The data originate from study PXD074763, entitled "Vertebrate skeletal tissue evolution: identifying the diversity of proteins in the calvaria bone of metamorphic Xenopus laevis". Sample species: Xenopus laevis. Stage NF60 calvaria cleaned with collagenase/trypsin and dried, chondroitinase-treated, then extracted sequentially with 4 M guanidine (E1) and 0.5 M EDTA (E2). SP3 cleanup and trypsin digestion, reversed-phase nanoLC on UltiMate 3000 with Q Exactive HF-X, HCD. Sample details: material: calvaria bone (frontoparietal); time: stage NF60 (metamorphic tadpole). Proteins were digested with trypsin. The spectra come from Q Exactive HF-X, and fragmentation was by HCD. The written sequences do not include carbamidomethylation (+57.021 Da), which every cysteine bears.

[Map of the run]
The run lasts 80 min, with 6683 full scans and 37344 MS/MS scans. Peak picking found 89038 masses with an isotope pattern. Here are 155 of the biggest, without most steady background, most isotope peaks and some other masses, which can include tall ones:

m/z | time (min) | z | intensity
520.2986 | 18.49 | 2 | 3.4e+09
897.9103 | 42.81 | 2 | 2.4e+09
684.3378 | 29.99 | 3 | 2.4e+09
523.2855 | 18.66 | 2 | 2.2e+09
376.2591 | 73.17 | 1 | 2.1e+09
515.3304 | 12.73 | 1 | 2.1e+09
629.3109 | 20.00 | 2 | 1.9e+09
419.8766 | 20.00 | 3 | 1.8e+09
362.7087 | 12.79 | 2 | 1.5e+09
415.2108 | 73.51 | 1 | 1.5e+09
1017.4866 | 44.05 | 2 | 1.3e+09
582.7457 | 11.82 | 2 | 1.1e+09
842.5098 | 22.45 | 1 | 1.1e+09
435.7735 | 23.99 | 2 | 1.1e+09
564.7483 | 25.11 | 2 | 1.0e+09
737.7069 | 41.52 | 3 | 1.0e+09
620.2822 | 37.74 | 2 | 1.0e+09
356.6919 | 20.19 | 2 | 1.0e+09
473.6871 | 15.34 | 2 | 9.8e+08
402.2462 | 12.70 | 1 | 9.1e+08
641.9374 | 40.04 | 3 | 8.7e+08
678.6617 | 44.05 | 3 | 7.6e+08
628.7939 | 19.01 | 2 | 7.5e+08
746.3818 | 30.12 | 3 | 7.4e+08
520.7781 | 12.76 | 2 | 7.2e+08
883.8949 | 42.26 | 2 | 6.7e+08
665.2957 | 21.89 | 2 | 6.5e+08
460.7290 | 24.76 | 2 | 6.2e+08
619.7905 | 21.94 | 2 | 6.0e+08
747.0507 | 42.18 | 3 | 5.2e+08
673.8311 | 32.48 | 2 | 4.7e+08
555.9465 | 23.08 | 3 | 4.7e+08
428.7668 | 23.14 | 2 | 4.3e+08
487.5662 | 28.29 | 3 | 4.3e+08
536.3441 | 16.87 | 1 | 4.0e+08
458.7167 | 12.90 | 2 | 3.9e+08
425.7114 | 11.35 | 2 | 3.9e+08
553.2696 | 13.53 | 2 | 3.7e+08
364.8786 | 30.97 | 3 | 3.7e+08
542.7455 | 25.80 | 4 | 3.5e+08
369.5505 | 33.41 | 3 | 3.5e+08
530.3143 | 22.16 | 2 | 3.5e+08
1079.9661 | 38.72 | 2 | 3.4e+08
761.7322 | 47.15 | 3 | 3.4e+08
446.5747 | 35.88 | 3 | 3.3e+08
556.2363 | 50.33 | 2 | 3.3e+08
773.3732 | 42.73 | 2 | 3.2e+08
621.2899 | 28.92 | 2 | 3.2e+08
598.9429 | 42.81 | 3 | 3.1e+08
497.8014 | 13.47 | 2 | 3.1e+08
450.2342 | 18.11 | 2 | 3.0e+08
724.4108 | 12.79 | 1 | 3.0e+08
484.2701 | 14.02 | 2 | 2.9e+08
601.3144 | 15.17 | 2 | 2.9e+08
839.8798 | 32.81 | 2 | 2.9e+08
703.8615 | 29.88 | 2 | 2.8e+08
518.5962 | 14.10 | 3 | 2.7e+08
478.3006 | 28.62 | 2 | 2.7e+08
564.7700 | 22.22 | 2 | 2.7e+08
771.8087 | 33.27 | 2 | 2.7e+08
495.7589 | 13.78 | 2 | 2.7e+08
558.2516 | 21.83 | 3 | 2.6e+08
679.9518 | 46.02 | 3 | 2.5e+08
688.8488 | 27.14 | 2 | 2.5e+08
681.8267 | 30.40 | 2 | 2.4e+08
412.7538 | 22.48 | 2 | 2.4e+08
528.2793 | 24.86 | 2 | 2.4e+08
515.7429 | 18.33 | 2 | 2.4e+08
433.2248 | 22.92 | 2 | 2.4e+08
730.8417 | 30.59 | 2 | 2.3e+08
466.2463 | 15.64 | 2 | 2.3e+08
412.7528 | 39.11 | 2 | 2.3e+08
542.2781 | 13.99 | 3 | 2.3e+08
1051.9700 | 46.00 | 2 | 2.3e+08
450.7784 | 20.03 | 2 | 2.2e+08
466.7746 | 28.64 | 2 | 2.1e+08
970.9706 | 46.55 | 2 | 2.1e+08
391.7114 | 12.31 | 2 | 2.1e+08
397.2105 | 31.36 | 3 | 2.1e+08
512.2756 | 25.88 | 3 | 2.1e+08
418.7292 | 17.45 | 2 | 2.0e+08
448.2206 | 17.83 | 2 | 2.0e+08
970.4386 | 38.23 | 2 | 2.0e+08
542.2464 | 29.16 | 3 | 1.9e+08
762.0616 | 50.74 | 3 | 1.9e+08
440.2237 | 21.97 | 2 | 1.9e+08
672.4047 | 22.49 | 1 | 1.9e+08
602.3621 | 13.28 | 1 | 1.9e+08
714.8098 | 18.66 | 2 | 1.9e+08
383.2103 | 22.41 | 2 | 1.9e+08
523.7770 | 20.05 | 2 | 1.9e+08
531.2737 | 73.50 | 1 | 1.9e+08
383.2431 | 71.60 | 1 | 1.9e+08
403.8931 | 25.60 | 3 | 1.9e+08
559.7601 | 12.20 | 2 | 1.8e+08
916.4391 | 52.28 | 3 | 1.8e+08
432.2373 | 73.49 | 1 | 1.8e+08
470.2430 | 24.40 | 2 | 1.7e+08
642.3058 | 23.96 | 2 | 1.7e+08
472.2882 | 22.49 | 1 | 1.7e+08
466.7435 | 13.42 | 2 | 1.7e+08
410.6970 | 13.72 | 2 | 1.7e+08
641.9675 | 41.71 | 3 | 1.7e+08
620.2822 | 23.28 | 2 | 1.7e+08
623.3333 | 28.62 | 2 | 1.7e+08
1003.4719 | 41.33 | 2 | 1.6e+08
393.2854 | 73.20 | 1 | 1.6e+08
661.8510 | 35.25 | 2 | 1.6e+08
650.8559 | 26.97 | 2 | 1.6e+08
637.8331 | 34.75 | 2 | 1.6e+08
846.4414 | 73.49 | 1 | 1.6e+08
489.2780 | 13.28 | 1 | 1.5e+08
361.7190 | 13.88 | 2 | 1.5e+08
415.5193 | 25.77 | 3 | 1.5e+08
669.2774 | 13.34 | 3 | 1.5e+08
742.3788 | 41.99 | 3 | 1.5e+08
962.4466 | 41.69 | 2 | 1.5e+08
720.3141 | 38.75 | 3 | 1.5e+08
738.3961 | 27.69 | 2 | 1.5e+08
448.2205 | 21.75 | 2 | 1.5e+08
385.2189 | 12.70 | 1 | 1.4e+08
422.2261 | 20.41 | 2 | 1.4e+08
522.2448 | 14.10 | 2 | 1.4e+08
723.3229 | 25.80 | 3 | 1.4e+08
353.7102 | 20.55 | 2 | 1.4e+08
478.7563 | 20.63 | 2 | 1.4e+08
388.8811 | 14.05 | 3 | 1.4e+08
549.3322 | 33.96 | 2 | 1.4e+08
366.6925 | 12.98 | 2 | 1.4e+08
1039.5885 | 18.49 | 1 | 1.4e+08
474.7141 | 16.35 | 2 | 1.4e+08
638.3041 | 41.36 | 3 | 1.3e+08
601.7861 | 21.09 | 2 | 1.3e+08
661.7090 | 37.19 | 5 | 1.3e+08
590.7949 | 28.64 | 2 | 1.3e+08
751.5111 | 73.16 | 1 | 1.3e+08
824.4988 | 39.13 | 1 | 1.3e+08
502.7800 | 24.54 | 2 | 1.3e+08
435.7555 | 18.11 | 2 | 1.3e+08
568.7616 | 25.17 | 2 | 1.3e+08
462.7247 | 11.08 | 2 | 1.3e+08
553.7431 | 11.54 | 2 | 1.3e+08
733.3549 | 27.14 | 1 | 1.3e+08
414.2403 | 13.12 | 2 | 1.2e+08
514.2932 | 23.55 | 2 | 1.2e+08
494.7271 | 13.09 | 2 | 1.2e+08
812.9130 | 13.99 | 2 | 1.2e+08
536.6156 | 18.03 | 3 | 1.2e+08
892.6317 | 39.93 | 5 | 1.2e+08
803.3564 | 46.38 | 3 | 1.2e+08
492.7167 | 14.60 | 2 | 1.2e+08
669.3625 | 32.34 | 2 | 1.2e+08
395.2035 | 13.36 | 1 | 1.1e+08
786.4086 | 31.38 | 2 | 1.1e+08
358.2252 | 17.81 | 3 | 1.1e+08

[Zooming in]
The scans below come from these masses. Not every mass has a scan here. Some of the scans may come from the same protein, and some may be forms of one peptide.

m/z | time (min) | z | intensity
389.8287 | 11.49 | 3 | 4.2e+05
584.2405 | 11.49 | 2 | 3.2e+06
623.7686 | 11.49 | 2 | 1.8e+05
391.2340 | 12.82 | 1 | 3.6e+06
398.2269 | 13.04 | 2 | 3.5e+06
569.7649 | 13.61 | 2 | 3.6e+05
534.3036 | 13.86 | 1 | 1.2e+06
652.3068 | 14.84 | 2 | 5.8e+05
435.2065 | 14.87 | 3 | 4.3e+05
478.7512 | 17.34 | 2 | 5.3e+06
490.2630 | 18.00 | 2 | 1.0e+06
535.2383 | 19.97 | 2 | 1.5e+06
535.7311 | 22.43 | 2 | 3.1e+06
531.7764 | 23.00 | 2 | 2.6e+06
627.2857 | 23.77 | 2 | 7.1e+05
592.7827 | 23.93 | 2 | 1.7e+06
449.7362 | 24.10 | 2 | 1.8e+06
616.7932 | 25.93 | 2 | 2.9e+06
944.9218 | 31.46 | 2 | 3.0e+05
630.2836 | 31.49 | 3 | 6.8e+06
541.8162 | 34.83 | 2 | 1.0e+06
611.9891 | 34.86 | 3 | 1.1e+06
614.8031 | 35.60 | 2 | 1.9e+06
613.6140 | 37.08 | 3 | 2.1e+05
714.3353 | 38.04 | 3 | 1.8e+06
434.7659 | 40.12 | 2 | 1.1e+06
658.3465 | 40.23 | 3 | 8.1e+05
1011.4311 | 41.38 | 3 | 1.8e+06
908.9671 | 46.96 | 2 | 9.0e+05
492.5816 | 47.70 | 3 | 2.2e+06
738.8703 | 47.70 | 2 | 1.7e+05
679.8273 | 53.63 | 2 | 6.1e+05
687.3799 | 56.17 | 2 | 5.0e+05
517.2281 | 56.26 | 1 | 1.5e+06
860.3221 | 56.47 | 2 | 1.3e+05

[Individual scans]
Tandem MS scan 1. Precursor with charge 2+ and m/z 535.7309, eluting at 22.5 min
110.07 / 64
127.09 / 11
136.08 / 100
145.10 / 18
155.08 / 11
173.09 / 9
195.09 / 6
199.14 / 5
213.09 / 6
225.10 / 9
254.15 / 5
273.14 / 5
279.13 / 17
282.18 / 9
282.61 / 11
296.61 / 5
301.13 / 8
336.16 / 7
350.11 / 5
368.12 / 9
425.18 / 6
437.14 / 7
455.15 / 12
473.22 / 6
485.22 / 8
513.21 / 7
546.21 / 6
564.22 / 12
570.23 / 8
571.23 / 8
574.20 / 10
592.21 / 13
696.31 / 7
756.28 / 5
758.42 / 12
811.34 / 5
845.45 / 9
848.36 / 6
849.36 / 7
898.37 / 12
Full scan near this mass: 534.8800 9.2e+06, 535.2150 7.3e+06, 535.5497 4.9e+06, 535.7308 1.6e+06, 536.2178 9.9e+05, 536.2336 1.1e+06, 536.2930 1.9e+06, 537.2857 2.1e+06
Candidate peptides:
* TASDGDYWR (confidence 0.99)
Protein: F5/8 type C domain-containing protein (aebp1.L, A0A974HU55) (or a close relative)
What each peak is:
136.08  imm(Y)
145.10  a2
155.08  b2-H2O
173.09  b2
485.22  y8++
696.31  y5
811.34  y6
898.37  y7

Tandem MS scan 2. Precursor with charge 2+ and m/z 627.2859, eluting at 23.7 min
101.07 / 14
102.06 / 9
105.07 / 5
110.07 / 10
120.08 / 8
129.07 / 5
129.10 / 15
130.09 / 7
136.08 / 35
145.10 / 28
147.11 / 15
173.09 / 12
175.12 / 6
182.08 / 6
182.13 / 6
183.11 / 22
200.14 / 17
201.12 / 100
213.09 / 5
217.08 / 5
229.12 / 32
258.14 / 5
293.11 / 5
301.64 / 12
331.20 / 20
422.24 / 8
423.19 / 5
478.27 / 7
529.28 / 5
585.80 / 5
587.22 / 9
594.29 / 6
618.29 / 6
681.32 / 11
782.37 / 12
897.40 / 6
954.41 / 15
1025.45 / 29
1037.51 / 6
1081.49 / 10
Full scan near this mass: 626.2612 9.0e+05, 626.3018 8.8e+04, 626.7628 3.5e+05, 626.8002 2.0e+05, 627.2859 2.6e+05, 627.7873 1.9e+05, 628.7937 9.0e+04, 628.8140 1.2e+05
Candidate peptides:
* DIAGDTSGDFQK (confidence 0.99)
Protein: Annexin (anxa1.S, Q7SZ11)
What each peak is:
101.07  imm(Q)
120.08  imm(F)
129.07  internal AG
129.10  y1-H2O
130.09  y1-NH3
147.11  y1
201.12  a2
217.08  internal DT
229.12  b2
258.14  y2-NH3
422.24  y3
594.29  y5
681.32  y6
782.37  y7
897.40  y8
954.41  y9
1025.45  y10

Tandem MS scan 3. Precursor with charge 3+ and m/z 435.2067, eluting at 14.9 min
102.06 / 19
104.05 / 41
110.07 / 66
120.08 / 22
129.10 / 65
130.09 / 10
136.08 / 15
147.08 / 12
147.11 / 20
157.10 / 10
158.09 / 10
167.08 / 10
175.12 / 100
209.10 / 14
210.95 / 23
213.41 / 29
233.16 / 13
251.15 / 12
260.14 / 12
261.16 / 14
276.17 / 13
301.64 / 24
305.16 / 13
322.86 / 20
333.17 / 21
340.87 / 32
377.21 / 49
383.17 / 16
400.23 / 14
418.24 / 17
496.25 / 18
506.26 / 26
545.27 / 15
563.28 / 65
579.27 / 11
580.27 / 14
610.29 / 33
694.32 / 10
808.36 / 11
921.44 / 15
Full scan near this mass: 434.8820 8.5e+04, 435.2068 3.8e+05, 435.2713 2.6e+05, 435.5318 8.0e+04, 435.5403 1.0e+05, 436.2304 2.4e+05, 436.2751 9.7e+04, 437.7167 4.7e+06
Candidate peptides:
* SSAHLNMGETTR (confidence 0.99)
Protein: F5/8 type C domain-containing protein (aebp1.L, A0A974HU55)
What each peak is:
102.06  imm(E)
104.05  imm(M)
110.07  imm(H)
147.08  a2
158.09  y1-NH3
175.12  y1
209.10  internal AH
251.15  internal HL
276.17  y2
377.21  y3
383.17  b4
496.25  b5
506.26  y4
545.27  y5-H2O
563.28  y5
610.29  b6
694.32  y6
808.36  y7
921.44  y8

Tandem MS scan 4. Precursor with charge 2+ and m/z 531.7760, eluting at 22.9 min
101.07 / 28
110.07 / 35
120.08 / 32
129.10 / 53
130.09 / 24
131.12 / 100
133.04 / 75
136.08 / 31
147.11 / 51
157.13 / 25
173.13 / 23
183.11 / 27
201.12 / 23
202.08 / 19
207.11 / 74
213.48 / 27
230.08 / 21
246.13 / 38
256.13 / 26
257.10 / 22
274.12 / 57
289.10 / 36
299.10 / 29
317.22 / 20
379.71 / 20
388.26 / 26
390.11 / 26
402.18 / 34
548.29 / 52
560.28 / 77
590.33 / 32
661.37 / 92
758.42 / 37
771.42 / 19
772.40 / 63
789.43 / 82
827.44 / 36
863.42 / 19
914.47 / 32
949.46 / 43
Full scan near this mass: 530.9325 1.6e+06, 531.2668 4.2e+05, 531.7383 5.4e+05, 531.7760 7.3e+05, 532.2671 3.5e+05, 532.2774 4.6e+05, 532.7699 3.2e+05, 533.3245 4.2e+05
Candidate peptides:
* LCQLCAGIK (confidence 0.99)
Protein: Serotransferrin-A (tf-a, P20233)
What each peak is:
101.07  imm(Q)
129.10  y1-H2O
130.09  y1-NH3
133.04  imm(C(cam))
147.11  y1
246.13  a2
274.12  b2
289.10  internal CAG
317.22  y3
388.26  y4
402.18  b3
548.29  y5
661.37  y6
772.40  y7-NH3
789.43  y7
949.46  y8

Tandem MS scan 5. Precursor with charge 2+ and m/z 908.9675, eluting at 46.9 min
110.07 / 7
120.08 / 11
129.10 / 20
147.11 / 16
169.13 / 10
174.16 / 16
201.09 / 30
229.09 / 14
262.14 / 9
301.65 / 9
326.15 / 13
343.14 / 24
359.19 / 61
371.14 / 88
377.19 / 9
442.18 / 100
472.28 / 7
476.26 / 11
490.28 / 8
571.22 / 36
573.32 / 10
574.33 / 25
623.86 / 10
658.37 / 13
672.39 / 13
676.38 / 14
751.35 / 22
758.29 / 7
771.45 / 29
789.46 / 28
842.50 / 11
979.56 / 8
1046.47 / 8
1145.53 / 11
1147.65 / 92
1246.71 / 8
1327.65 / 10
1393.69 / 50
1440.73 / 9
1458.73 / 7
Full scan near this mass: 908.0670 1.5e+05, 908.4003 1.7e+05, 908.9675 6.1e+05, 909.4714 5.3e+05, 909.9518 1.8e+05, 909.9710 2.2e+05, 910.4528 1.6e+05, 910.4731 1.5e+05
Candidate peptides:
* CN[Ammonia-loss]LAEVPAHAVVTLPDK (confidence 0.75)
* something unlisted (confidence 0.25)
Protein: Serotransferrin-A (tf-a, P20233), if the peptide is right
What each peak is:
110.07  imm(H)
129.10  y1-H2O
147.11  y1
201.09  internal AE
262.14  y2
343.14  a3
359.19  y3
371.14  b3
377.19  internal PAHA
442.18  b4
472.28  y4
476.26  internal PAHAV
490.28  y9++
571.22  b5
573.32  y5
574.33  y11++
623.86  y12++
672.39  y6
842.50  y8
979.56  y9
1046.47  b10
1145.53  b11
1147.65  y11
1246.71  y12
1327.65  b13-H2O
1440.73  b14-H2O
1458.73  b14

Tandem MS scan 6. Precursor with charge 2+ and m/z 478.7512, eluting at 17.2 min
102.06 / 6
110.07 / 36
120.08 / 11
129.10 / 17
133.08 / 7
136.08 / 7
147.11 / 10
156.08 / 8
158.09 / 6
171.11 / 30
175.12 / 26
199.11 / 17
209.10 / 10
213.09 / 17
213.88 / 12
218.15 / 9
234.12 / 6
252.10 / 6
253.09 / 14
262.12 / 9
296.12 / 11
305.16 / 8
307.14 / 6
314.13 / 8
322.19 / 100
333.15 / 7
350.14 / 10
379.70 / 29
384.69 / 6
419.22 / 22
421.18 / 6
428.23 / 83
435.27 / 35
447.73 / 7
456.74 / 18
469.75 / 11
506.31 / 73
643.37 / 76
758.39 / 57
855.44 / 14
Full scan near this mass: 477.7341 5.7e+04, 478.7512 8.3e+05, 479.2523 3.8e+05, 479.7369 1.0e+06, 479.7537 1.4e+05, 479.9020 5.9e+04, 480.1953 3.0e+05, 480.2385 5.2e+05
Candidate peptides:
* TPDHAIFR (confidence 0.99)
Protein: F5/8 type C domain-containing protein (aebp1.L, A0A974HU55)
What each peak is:
110.07  imm(H)
120.08  imm(F)
158.09  y1-NH3
171.11  a2
175.12  y1
199.11  b2
209.10  internal HA
213.09  internal PD
253.09  internal DH
296.12  b3-H2O
305.16  y2-NH3
314.13  b3
322.19  y2
350.14  internal PDH
379.70  y6++
419.22  y7-H2O++
421.18  internal PDHA
428.23  y7++
435.27  y3
469.75  prec-H2O++
506.31  y4
643.37  y5
758.39  y6
855.44  y7

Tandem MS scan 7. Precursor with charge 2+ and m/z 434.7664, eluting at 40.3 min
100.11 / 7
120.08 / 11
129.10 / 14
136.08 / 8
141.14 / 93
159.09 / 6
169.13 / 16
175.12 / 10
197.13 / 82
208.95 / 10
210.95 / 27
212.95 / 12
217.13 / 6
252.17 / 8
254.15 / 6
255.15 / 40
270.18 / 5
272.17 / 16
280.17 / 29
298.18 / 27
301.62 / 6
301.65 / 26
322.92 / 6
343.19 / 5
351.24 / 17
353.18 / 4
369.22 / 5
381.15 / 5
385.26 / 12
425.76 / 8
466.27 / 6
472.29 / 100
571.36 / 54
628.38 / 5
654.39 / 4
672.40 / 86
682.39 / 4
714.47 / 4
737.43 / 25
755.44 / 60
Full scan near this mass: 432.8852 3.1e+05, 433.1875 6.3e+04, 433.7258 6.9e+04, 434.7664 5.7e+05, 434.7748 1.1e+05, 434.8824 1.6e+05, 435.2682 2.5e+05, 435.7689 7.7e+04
Candidate peptides:
* IPSVSPLR (confidence 0.85)
* something unlisted (confidence 0.15)
Protein: Serine/arginine repetitive matrix protein 1 (XELAEV_18012600mg, A0A974DPT4)
What each peak is:
175.12  y1
270.18  a3
280.17  b3-H2O
298.18  b3
369.22  y7-H2O++
385.26  y3
425.76  prec-H2O++
466.27  b5-H2O
472.29  y4
571.36  y5
737.43  y7-H2O
755.44  y7

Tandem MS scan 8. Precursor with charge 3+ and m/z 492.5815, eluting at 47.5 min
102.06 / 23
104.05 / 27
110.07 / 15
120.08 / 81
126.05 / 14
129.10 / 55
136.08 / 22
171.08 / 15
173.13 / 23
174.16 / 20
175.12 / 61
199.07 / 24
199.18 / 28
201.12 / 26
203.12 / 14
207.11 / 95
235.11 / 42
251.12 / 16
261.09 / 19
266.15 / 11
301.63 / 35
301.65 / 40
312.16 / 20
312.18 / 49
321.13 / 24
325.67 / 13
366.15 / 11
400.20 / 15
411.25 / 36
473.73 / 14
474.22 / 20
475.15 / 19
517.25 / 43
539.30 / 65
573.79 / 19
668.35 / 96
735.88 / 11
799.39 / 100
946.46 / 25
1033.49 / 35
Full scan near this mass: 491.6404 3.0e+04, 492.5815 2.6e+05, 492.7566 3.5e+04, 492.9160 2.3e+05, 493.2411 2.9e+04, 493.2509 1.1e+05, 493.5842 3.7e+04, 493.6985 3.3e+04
Candidate peptides:
* ESLLSFMEQVHR (confidence 0.99)
Protein: F5/8 type C domain-containing protein (aebp1.L, A0A974HU55)
What each peak is:
102.06  a1
104.05  imm(M)
110.07  imm(H)
120.08  imm(F)
173.13  internal SL-CO
175.12  y1
199.07  b2-H2O
201.12  internal SL
207.11  internal SF-CO
235.11  internal SF
261.09  internal ME
312.16  b3-H2O
312.18  y2
325.67  y5-H2O++
366.15  internal SFM
400.20  y6++
411.25  y3
473.73  y7++
517.25  y8++
539.30  y4
573.79  y9++
668.35  y5
799.39  y6
946.46  y7
1033.49  y8

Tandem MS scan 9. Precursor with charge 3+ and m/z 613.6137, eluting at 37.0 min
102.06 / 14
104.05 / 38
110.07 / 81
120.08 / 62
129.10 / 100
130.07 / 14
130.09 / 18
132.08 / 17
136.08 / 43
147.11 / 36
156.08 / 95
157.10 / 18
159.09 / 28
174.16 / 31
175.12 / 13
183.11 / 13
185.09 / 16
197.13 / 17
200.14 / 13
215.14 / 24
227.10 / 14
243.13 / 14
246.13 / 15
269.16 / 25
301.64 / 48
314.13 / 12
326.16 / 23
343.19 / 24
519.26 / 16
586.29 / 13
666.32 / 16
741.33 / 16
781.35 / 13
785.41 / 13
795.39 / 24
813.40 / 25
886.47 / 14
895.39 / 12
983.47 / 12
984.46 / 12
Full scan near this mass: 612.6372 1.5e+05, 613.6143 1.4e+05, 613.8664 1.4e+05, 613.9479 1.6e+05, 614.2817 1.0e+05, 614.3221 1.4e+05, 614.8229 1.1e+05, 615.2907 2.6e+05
Candidate peptides:
* WRPQSGTMNDFSYLH (confidence 0.99)
Protein: F5/8 type C domain-containing protein (aebp1.L, A0A974HU55)
What each peak is:
104.05  imm(M)
110.07  imm(H)
120.08  imm(F)
136.08  imm(Y)
156.08  y1
159.09  imm(W)
269.16  y2
326.16  b2-NH3
343.19  b2
519.26  y4
666.32  y5
781.35  y6
785.41  a7
795.39  b7-H2O
813.40  b7
895.39  y7

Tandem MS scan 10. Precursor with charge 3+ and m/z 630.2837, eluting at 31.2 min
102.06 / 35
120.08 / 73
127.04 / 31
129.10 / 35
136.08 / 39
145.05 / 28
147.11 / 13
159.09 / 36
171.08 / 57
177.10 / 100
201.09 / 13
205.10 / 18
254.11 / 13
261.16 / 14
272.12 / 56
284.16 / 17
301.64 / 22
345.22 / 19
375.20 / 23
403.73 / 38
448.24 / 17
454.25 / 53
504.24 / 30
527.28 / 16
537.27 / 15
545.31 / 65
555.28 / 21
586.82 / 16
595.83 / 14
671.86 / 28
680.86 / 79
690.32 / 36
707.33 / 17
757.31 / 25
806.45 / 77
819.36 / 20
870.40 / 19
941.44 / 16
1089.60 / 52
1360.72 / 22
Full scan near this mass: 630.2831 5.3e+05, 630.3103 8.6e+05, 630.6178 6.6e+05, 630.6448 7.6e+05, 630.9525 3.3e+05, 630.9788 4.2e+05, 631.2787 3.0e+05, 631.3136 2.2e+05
Candidate peptides:
* YPHETELAEEWENNK (confidence 0.99)
Protein: F5/8 type C domain-containing protein (aebp1.L, A0A974HU55)
What each peak is:
102.06  imm(E)
129.10  y1-H2O
136.08  imm(Y)
147.11  y1
159.09  imm(W)
261.16  y2
375.20  y3
504.24  y4
690.32  y5
707.33  internal PHETEL
757.31  b6
819.36  y6
870.40  b7
941.44  b8

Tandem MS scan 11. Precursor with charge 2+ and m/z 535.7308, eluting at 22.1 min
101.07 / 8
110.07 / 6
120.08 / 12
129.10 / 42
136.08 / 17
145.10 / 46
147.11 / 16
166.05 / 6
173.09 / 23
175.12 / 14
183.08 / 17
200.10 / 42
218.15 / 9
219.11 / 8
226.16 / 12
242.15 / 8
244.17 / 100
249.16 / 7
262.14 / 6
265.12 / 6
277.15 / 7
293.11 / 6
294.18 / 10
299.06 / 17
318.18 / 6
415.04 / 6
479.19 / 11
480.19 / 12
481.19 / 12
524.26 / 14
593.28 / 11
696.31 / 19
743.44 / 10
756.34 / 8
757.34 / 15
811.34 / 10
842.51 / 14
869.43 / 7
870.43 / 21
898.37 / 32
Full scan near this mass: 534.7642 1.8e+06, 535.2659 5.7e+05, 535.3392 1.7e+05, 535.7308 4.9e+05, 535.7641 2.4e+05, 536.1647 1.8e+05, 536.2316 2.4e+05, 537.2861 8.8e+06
The same precursor as scan 1 and at about the same time. Recurring here: that scan's b2, y5, y6 and y7.
Candidate peptides:
* TASDGDYWR (confidence 0.99)
Protein: F5/8 type C domain-containing protein (aebp1.L, A0A974HU55) (or a close relative)
What each peak is:
136.08  imm(Y)
145.10  a2
173.09  b2
175.12  y1
524.26  y3
696.31  y5
811.34  y6
898.37  y7

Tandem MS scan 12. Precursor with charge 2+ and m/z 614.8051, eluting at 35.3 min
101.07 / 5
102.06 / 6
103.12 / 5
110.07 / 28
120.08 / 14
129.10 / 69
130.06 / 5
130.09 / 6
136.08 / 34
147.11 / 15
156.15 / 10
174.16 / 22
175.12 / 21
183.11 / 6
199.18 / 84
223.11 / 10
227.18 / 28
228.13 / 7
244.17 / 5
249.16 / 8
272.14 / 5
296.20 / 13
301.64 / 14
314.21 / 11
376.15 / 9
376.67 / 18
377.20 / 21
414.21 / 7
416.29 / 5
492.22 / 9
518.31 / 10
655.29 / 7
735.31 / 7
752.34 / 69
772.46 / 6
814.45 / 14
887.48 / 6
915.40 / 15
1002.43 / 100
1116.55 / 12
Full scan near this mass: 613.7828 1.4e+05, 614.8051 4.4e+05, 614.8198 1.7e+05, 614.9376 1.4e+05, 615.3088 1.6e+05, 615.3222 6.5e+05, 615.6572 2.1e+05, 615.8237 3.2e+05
Candidate peptides:
* LISYPYDMAR (confidence 0.99)
Protein: F5/8 type C domain-containing protein (aebp1.L, A0A974HU55)
What each peak is:
136.08  imm(Y)
175.12  y1
199.18  a2
227.18  b2
296.20  b3-H2O
314.21  b3
376.15  internal PYD
376.67  y6++
377.20  y3
492.22  y4
655.29  y5
735.31  y6-NH3
752.34  y6
915.40  y7
1002.43  y8

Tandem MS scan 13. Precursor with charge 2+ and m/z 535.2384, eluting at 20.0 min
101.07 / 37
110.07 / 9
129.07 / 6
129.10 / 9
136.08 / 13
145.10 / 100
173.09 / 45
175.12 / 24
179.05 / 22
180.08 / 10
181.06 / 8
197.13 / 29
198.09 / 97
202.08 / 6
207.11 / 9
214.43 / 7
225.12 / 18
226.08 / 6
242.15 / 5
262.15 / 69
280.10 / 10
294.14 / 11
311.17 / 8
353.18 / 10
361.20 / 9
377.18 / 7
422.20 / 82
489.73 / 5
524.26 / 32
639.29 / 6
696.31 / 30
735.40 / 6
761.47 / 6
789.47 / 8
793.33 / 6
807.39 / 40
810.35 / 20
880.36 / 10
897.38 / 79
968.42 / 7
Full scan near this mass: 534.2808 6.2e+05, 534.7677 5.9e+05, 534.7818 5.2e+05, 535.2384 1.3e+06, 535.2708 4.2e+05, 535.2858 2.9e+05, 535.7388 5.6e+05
Candidate peptides:
* TASNGDYWR (confidence 0.99)
Protein: F5/8 type C domain-containing protein (aebp1.L, A0A974HU55)
What each peak is:
136.08  imm(Y)
145.10  a2
173.09  b2
175.12  y1
202.08  internal SN
361.20  y2
524.26  y3
639.29  y4
696.31  y5
793.33  y6-NH3
810.35  y6
880.36  y7-NH3
897.38  y7
968.42  y8

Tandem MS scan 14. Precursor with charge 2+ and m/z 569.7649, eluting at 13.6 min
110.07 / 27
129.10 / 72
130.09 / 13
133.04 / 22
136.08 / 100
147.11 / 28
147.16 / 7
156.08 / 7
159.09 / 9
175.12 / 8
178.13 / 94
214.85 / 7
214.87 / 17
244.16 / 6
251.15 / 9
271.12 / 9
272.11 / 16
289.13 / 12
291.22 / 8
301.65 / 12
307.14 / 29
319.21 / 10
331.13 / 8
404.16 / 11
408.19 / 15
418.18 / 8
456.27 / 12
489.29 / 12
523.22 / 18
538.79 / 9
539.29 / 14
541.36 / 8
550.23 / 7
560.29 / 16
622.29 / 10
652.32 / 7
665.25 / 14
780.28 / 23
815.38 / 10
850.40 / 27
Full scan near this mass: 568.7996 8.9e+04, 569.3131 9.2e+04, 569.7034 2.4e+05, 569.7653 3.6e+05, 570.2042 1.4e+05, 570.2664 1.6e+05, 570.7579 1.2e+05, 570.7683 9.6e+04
Candidate peptides:
* CKDLVDTCK (confidence 0.99)
Protein: Serotransferrin-A (tf-a, P20233)
What each peak is:
129.10  y1-H2O
130.09  y1-NH3
133.04  a1
147.11  y1
271.12  b2-H2O
272.11  b2-NH3
289.13  b2
307.14  y2
404.16  b3
408.19  y3
523.22  y4
622.29  y5
850.40  y7

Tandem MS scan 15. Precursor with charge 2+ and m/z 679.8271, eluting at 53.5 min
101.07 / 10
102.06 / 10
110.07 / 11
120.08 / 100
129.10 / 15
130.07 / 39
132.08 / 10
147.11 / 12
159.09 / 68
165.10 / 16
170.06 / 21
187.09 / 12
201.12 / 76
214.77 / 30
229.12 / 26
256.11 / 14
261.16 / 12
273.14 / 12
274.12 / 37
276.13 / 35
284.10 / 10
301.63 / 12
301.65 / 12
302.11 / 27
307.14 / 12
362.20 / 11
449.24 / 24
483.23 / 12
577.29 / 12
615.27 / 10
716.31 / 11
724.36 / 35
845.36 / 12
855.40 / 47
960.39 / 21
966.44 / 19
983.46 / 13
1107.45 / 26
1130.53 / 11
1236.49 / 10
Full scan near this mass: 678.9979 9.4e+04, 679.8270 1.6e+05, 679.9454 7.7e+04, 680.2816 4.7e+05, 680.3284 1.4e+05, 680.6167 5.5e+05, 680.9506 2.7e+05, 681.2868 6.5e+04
Candidate peptides:
* DIFQMFQSTGGK (confidence 0.99)
Protein: Serotransferrin-A (tf-a, P20233)
What each peak is:
101.07  imm(Q)
120.08  imm(F)
129.10  y1-H2O
147.11  y1
201.12  a2
229.12  b2
261.16  y3
276.13  internal FQ
362.20  y4
449.24  y5
483.23  y9-H2O++
577.29  y6
724.36  y7
855.40  y8
966.44  y9-NH3
983.46  y9
1130.53  y10

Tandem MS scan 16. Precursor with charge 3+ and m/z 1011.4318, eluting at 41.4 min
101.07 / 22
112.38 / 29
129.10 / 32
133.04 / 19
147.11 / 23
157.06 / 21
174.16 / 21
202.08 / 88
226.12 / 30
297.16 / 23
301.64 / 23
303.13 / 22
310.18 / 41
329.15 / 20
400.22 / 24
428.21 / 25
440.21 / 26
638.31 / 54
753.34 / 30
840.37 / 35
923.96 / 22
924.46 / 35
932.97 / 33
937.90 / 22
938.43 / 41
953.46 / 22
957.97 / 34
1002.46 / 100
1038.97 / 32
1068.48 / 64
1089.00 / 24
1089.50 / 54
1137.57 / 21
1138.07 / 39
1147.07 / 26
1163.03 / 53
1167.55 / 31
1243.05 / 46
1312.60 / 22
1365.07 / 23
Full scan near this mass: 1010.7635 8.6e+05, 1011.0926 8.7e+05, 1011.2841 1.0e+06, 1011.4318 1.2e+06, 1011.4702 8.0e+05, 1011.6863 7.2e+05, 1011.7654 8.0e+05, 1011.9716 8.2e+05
Candidate peptides:
* SNTDECFTAIQEDHADAICVDGGDVYK at M+2 (confidence 0.75)
* SNTDECFTAIQ[Deamidated]EDHADAICVDGGDVYK at M+1 (confidence 0.15)
A deamidated peptide is hard to tell from a heavier isotope of the unmodified one.
Protein: Serotransferrin-A (tf-a, P20233)
What each peak is for the first candidate:
101.07  imm(Q)
129.10  y1-H2O
133.04  imm(C(cam))
147.11  y1
202.08  b2
303.13  b3
310.18  y2
329.15  internal VDGG
638.31  y6
753.34  y7
937.90  y17-NH3++
1089.00  y20++
1089.50  y20++ 13C

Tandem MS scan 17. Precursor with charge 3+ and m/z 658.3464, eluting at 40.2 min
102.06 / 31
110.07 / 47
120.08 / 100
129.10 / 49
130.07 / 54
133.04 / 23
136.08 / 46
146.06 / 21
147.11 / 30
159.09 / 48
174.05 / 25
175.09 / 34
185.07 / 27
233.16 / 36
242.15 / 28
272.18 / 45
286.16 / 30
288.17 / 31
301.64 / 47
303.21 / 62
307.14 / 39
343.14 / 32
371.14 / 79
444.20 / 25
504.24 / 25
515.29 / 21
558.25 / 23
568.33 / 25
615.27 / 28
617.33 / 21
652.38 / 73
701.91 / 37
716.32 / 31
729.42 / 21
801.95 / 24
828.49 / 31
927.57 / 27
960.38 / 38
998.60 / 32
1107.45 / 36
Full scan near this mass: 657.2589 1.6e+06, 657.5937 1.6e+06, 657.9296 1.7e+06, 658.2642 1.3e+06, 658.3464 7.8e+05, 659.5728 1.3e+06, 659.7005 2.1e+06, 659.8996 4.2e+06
Candidate peptides:
* CN[Ammonia-loss]LAEVPAHAVVTLPDKR (confidence 0.75)
* something unlisted (confidence 0.25)
Protein: Serotransferrin-A (tf-a, P20233), if the peptide is right
What each peak is:
102.06  imm(E)
110.07  imm(H)
133.04  a1
303.21  y2
343.14  a3
371.14  b3
515.29  y4
568.33  y10++
652.38  y12++
701.91  y13++
729.42  y6
801.95  y15++
828.49  y7
927.57  y8
998.60  y9

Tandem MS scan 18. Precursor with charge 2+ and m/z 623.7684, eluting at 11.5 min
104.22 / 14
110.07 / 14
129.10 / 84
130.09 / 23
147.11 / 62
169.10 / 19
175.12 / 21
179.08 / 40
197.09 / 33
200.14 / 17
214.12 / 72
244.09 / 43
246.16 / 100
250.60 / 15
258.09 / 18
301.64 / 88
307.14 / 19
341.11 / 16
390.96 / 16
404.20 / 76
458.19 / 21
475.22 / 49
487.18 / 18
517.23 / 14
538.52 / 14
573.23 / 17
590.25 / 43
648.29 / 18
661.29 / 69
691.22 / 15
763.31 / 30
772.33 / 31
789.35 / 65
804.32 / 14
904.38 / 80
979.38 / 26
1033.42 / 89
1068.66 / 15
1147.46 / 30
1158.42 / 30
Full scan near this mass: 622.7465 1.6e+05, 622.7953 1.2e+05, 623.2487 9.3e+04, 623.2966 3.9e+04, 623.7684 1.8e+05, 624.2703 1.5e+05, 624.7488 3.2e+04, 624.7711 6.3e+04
Candidate peptides:
* VNEDQADNDAR (confidence 0.99)
Protein: Annexin (anxa1.S, Q7SZ11)
What each peak is:
175.12  y1
197.09  b2-NH3
214.12  b2
244.09  internal NE
246.16  y2
458.19  b4
475.22  y4
487.18  internal NEDQ
573.23  y5-NH3
590.25  y5
661.29  y6
789.35  y7
904.38  y8
1033.42  y9
1147.46  y10

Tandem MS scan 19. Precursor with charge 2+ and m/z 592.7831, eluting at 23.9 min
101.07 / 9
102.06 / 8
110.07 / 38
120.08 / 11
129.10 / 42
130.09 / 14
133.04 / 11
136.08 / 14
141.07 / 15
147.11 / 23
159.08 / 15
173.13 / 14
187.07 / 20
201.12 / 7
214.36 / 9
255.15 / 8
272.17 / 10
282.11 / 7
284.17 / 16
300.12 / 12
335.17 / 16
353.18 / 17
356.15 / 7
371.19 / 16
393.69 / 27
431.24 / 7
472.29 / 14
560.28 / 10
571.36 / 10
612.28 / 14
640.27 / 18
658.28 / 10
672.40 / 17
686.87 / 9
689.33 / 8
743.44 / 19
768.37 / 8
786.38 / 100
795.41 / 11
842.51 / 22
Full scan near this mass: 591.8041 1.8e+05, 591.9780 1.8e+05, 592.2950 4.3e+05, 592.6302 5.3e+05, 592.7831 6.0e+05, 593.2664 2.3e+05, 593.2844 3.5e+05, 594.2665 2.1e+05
Candidate peptides:
* [Gln->pyro-Glu]-QSTVPEEFHK (confidence 0.99)
Protein: Serotransferrin-A (tf-a, P20233)
What each peak is:
101.07  imm(Q)
102.06  imm(E)
110.07  imm(H)
120.08  imm(F)
129.10  y1-H2O
130.09  y1-NH3
147.11  y1
173.13  internal TV-CO
201.12  internal TV
282.11  b3-H2O
284.17  y2
300.12  b3
356.15  internal PEE
393.69  y6++
431.24  y3
560.28  y4
640.27  internal PEEFH
689.33  y5
768.37  y6-H2O
786.38  y6

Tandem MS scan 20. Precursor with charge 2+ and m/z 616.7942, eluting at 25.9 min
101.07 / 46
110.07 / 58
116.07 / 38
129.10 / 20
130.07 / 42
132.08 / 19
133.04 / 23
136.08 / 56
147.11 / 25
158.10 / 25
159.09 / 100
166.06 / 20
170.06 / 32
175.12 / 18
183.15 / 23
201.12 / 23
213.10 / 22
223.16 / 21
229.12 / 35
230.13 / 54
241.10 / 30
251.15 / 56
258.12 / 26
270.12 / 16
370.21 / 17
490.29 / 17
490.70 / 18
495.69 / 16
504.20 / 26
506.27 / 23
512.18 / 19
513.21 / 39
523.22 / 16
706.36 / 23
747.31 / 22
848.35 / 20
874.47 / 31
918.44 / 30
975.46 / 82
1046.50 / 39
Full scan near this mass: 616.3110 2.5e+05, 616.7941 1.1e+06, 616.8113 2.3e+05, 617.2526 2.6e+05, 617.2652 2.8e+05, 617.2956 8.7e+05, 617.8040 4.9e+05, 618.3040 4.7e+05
Candidate peptides:
* WAGPDSETLEK (confidence 0.99)
Protein: Serotransferrin-A (tf-a, P20233)
What each peak is:
129.10  y1-H2O
147.11  y1
159.09  imm(W)
230.13  a2
258.12  b2
490.29  y4
706.36  y6
918.44  y8
975.46  y9
1046.50  y10

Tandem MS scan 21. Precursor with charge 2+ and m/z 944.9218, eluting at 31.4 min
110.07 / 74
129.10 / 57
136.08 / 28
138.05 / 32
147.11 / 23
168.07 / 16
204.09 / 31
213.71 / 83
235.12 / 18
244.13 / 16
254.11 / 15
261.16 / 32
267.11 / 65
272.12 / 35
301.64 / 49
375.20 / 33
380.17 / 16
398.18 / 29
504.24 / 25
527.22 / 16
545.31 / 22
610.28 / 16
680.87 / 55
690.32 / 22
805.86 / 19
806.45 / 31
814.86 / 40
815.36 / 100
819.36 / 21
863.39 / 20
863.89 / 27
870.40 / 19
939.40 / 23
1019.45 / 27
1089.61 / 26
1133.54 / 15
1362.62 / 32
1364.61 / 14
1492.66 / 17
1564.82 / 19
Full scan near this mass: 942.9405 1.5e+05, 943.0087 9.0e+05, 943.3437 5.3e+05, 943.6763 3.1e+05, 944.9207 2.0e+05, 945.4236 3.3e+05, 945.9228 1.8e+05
The same neutral mass as scan 10, in a different charge state and at about the same time. The peaks in common include scan 10's b7, y1, y2, y3, y4, y5 and y6.
Candidate peptides:
* YPHETELAEEWENNK (confidence 0.99)
Protein: F5/8 type C domain-containing protein (aebp1.L, A0A974HU55)
What each peak is:
110.07  imm(H)
129.10  y1-H2O
136.08  imm(Y)
147.11  y1
244.13  y2-NH3
261.16  y2
375.20  y3
380.17  b3-H2O
398.18  b3
504.24  y4
527.22  b4
690.32  y5
805.86  y13-H2O++
814.86  y13++
819.36  y6
863.39  y14++
863.89  y14++ 13C
870.40  b7
1019.45  y8
1362.62  y11

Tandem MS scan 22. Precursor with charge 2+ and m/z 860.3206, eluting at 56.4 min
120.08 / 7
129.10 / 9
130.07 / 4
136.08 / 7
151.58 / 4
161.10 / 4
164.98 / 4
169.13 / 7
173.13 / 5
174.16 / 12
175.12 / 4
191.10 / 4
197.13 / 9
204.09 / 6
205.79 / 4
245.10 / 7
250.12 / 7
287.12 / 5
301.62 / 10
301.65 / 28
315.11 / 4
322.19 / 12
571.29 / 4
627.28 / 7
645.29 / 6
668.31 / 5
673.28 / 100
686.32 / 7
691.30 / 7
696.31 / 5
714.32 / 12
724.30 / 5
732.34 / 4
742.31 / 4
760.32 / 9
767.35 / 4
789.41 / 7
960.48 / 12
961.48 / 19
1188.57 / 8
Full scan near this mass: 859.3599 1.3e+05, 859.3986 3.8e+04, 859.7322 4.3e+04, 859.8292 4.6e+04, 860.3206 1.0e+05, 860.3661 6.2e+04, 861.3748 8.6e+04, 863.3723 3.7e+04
Candidate peptides: none found

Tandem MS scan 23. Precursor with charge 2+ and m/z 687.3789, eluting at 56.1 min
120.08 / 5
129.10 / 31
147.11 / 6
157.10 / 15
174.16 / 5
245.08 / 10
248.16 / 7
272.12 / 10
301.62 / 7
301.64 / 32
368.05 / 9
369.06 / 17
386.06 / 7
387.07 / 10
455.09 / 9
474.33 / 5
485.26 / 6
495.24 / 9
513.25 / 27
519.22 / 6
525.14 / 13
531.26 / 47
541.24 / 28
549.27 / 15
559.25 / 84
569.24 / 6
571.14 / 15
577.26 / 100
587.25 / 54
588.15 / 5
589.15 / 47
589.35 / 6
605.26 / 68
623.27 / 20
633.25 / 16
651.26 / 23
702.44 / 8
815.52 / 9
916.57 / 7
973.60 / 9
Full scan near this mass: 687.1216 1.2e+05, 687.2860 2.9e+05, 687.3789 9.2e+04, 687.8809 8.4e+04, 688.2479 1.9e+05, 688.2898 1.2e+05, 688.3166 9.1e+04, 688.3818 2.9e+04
Candidate peptides:
* GVDEGTIIDILTK (confidence 0.90)
Protein: Annexin (anxa1.S, Q7SZ11)
What each peak is:
129.10  a2
147.11  y1
157.10  b2
248.16  y2
272.12  b3
474.33  y4
589.35  y5
702.44  y6
815.52  y7
916.57  y8
973.60  y9

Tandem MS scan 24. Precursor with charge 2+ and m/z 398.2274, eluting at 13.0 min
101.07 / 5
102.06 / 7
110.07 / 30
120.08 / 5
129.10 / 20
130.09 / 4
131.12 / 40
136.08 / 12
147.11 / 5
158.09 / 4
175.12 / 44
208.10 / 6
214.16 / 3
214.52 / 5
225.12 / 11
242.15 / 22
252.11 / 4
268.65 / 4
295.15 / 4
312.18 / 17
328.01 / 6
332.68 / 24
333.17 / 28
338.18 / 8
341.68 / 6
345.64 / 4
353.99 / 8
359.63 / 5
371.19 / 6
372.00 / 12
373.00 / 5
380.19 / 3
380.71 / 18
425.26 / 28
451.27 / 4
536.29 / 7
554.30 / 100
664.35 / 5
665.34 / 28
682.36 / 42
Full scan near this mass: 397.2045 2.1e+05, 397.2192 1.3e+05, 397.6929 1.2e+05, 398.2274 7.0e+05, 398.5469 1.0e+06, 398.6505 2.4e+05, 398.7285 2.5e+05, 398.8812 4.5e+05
Candidate peptides:
* IQNPPAR (confidence 0.60)
* something unlisted (confidence 0.40)
What each peak is:
101.07  imm(Q)
158.09  y1-NH3
175.12  y1
214.16  a2
225.12  b2-NH3
242.15  b2
333.17  y6-NH3++
338.18  b3-H2O
341.68  y6++
380.19  internal NPPA
554.30  y5
665.34  y6-NH3
682.36  y6

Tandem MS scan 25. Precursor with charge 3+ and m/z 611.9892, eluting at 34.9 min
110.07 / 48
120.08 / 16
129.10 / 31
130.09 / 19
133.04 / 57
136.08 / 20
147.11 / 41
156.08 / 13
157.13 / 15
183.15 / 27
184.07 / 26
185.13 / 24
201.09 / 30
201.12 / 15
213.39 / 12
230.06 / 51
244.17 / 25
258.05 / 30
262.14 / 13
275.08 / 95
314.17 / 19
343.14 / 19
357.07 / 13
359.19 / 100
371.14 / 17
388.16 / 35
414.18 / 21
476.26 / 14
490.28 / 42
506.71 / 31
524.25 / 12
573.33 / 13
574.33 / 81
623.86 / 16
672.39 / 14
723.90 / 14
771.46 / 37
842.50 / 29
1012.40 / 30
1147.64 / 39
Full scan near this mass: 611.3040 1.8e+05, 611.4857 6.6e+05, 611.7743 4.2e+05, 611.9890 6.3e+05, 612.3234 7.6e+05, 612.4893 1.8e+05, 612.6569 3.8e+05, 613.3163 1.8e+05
Candidate peptides:
* CNLAEVPAHAVVTLPDK (confidence 0.99)
Protein: Serotransferrin-A (tf-a, P20233)
What each peak is:
110.07  imm(H)
129.10  y1-H2O
130.09  y1-NH3
133.04  a1
147.11  y1
157.13  internal LA-CO
185.13  internal LA
201.09  internal AE
201.12  internal VT
258.05  b2-NH3
262.14  y2
275.08  b2
314.17  internal LAE
359.19  y3
371.14  b3-NH3
388.16  b3
476.26  internal PAHAV
490.28  y9++
573.33  y5
574.33  y11++
623.86  y12++
672.39  y6
723.90  y14++
771.46  y7
842.50  y8
1147.64  y11

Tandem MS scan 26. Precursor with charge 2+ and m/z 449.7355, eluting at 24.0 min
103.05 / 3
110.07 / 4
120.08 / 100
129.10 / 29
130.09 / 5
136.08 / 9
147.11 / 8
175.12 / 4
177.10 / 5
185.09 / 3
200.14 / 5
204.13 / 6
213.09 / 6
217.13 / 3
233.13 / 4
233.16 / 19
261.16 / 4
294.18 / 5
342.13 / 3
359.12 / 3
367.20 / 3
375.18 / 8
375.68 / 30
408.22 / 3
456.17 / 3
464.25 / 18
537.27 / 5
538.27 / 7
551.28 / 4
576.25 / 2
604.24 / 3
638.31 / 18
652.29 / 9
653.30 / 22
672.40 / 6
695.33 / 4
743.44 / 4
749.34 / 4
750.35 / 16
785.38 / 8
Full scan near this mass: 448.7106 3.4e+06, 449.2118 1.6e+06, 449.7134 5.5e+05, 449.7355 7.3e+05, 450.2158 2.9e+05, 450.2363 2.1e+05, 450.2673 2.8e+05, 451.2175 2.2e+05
Candidate peptides:
* LFSSPYGK (confidence 0.99)
Protein: Serotransferrin-A (tf-a, P20233)
What each peak is:
120.08  imm(F)
129.10  y1-H2O
130.09  y1-NH3
136.08  imm(Y)
147.11  y1
185.09  internal SP
204.13  y2
233.16  a2
261.16  b2
367.20  y3
464.25  y4
551.28  y5
638.31  y6
695.33  b6
785.38  y7

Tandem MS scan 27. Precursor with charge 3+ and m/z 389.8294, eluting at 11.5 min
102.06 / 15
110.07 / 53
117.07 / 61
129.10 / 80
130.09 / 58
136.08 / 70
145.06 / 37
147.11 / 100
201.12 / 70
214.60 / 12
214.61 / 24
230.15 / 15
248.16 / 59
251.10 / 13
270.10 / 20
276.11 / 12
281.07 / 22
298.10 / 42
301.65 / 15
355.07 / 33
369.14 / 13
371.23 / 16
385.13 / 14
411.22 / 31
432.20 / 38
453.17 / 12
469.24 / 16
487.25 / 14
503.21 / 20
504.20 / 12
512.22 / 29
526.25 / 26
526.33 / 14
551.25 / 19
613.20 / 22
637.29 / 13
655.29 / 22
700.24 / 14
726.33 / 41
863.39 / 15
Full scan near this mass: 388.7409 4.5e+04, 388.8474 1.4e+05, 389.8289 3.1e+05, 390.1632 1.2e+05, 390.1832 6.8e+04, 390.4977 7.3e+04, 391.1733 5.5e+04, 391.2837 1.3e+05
Candidate peptides:
* GSCHAEDYTK (confidence 0.99)
Protein: F5/8 type C domain-containing protein (aebp1.L, A0A974HU55)
What each peak is:
102.06  imm(E)
110.07  imm(H)
117.07  a2
129.10  y1-H2O
130.09  y1-NH3
136.08  imm(Y)
145.06  b2
147.11  y1
230.15  y2-H2O
248.16  y2
270.10  internal CH-CO
298.10  internal CH
369.14  internal CHA
385.13  internal SCH
411.22  y3
432.20  y7++
453.17  internal HAED
503.21  y8-H2O++
512.22  y8++
526.25  y4
637.29  y5-H2O
655.29  y5
726.33  y6
863.39  y7

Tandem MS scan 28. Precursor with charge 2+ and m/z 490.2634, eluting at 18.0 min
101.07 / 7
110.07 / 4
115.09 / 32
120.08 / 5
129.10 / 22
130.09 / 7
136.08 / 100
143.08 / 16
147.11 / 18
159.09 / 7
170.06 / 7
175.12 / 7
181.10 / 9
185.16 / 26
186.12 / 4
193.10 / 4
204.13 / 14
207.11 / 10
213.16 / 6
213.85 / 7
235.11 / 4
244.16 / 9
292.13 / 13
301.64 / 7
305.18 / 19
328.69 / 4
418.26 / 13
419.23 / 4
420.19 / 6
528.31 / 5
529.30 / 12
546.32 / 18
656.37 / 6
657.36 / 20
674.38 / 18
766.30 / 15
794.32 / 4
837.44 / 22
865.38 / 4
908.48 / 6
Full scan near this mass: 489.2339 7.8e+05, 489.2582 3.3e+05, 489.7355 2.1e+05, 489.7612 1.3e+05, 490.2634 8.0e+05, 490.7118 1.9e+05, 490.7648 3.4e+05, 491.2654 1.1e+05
Candidate peptides:
* AAYQQLTGK (confidence 0.99)
Protein: Annexin (anxa1.S, Q7SZ11)
What each peak is:
101.07  imm(Q)
115.09  a2
129.10  y1-H2O
130.09  y1-NH3
136.08  imm(Y)
143.08  b2
147.11  y1
186.12  y2-H2O
204.13  y2
207.11  internal AY-CO
235.11  internal AY
292.13  internal YQ
305.18  y3
328.69  y6-H2O++
418.26  y4
419.23  y7++
420.19  internal YQQ
528.31  y5-H2O
529.30  y5-NH3
546.32  y5
656.37  y6-H2O
657.36  y6-NH3
674.38  y6
837.44  y7
908.48  y8

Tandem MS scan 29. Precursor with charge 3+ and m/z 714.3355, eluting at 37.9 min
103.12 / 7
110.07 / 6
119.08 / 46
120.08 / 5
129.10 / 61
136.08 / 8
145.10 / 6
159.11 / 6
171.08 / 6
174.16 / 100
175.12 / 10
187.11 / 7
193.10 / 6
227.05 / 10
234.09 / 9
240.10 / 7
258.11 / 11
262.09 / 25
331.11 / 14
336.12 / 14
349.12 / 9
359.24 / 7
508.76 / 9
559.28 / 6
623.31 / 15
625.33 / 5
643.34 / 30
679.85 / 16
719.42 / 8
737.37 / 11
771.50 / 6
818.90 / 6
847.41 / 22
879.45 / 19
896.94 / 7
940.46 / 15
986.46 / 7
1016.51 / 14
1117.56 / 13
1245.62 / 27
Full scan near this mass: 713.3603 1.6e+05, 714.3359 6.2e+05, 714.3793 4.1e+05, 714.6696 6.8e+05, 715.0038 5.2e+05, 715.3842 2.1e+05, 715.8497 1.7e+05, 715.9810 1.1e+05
Candidate peptides:
* TCSVGYDIGATHCNFVLAR (confidence 0.99)
Protein: F5/8 type C domain-containing protein (aebp1.L, A0A974HU55)
What each peak is:
110.07  imm(H)
120.08  imm(F)
136.08  imm(Y)
159.11  internal SV-CO
175.12  y1
187.11  internal SV
234.09  a2
262.09  b2
331.11  b3-H2O
336.12  internal GYD
349.12  b3
359.24  y3
508.76  y8++
559.28  y9++
623.31  y11++
679.85  y12++
719.42  y6
737.37  y13++
818.90  y14++
847.41  y15++
879.45  y7
896.94  y16++
940.46  y17++
1016.51  y8
1117.56  y9
1245.62  y11

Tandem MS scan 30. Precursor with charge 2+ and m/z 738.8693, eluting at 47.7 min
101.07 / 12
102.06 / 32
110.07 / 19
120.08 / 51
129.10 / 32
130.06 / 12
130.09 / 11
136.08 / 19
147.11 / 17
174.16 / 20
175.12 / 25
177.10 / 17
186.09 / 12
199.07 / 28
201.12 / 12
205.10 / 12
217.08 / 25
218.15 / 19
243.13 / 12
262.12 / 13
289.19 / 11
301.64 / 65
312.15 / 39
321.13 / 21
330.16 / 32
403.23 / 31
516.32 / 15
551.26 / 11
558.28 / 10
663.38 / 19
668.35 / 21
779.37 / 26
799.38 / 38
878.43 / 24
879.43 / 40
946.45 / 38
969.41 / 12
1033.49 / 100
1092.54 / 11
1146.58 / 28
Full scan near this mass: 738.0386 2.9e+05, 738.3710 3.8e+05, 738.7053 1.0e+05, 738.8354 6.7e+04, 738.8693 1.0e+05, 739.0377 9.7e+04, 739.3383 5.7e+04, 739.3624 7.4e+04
Candidate peptides:
* ESLLSFMEQVHR at M+1 (confidence 0.99)
Protein: F5/8 type C domain-containing protein (aebp1.L, A0A974HU55)
What each peak is:
101.07  imm(Q)
102.06  a1
110.07  imm(H)
120.08  imm(F)
175.12  y1
199.07  b2-H2O
201.12  internal SL
217.08  b2
312.15  b3-H2O
330.16  b3
668.35  y5
799.38  y6
946.45  y7
1033.49  y8
1146.58  y9

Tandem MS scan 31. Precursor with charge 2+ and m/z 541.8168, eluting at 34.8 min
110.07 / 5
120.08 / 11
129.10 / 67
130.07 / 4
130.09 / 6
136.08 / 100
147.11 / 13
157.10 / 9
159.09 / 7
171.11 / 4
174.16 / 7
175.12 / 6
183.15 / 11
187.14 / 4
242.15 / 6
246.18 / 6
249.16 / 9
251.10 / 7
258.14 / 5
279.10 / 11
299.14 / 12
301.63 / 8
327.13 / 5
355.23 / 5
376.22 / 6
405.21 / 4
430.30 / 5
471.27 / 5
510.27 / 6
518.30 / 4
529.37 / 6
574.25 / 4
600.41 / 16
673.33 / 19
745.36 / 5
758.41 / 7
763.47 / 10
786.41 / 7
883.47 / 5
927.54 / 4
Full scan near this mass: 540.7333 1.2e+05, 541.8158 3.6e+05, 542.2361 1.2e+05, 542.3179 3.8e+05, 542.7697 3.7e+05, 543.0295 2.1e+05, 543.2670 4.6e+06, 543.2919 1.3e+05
Candidate peptides:
* GVYYAVAIVK (confidence 0.99)
Protein: Serotransferrin-A (tf-a, P20233)
What each peak is:
129.10  a2
130.09  y1-NH3
136.08  imm(Y)
147.11  y1
157.10  b2
171.11  internal AV
242.15  internal AVA
246.18  y2
299.14  internal YY-CO
327.13  internal YY
355.23  internal AVAI
405.21  internal YAVA
430.30  y4
529.37  y5
600.41  y6
763.47  y7

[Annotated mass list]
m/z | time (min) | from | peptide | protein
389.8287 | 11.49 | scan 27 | GSCHAEDYTK | aebp1.L
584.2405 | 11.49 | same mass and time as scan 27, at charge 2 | GSCHAEDYTK | aebp1.L
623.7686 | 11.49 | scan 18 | VNEDQADNDAR | anxa1.S
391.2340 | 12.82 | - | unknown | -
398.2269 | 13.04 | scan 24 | IQNPPAR (uncertain) | -
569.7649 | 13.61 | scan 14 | CKDLVDTCK | tf-a
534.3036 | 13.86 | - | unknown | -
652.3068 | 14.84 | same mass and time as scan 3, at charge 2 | SSAHLNMGETTR | aebp1.L
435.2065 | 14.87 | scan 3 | SSAHLNMGETTR | aebp1.L
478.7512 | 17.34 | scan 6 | TPDHAIFR | aebp1.L
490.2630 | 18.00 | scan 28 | AAYQQLTGK | anxa1.S
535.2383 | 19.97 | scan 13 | TASNGDYWR | aebp1.L
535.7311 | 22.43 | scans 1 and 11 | TASDGDYWR | aebp1.L (or a close relative)
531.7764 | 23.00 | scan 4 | LCQLCAGIK | tf-a
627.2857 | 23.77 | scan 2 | DIAGDTSGDFQK | anxa1.S
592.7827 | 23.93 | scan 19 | [Gln->pyro-Glu]-QSTVPEEFHK | tf-a
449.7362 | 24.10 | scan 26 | LFSSPYGK | tf-a
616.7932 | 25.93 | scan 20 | WAGPDSETLEK | tf-a
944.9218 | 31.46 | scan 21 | YPHETELAEEWENNK | aebp1.L
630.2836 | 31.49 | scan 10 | YPHETELAEEWENNK | aebp1.L
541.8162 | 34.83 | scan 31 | GVYYAVAIVK | tf-a
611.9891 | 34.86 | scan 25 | CNLAEVPAHAVVTLPDK | tf-a
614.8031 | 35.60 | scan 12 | LISYPYDMAR | aebp1.L
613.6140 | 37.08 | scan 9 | WRPQSGTMNDFSYLH | aebp1.L
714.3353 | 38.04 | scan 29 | TCSVGYDIGATHCNFVLAR | aebp1.L
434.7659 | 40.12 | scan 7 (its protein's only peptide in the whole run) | IPSVSPLR | Serine/arginine repetitive matrix protein 1 (A0A974DPT4) (rests on one peptide)
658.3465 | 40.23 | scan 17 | CN[Ammonia-loss]LAEVPAHAVVTLPDKR (uncertain) | tf-a, if the peptide is right
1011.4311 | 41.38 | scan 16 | SNTDECFTAIQEDHADAICVDGGDVYK at M+2 (uncertain) | tf-a
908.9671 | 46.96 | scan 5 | CN[Ammonia-loss]LAEVPAHAVVTLPDK (uncertain) | tf-a, if the peptide is right
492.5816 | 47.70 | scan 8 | ESLLSFMEQVHR | aebp1.L
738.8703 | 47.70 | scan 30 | ESLLSFMEQVHR at M+1 | aebp1.L
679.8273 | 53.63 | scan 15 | DIFQMFQSTGGK | tf-a
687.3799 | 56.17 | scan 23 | GVDEGTIIDILTK | anxa1.S
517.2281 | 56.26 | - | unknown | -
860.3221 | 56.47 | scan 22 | unknown | -

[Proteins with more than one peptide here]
- Scans 1, 3, 6, 8, 9, 10, 11, 12, 13, 21, 27, 29 and 30: 10 peptides of F5/8 type C domain-containing protein (aebp1.L, A0A974HU55). These scans cover residues 815-824, 865-872, 879-900, 910-924, 939-965, 995-1003 and 1025-1043 of its 1177 residues. 1 of the peptides could also come from a close relative.
- Scans 2, 18, 23 and 28: 4 peptides of Annexin (anxa1.S, Q7SZ11). These scans cover residues 54-66, 77-85, 162-173 and 189-199 of its 343 residues.
- Scans 4, 14, 15, 16, 19, 20, 25, 26 and 31: 9 peptides of Serotransferrin-A (tf-a, P20233). These scans cover residues 39-47, 59-85, 159-169, 188-196, 230-239, 296-303, 440-449, 598-614 and 637-648 of its 702 residues. Scans 5 and 17 may belong here too.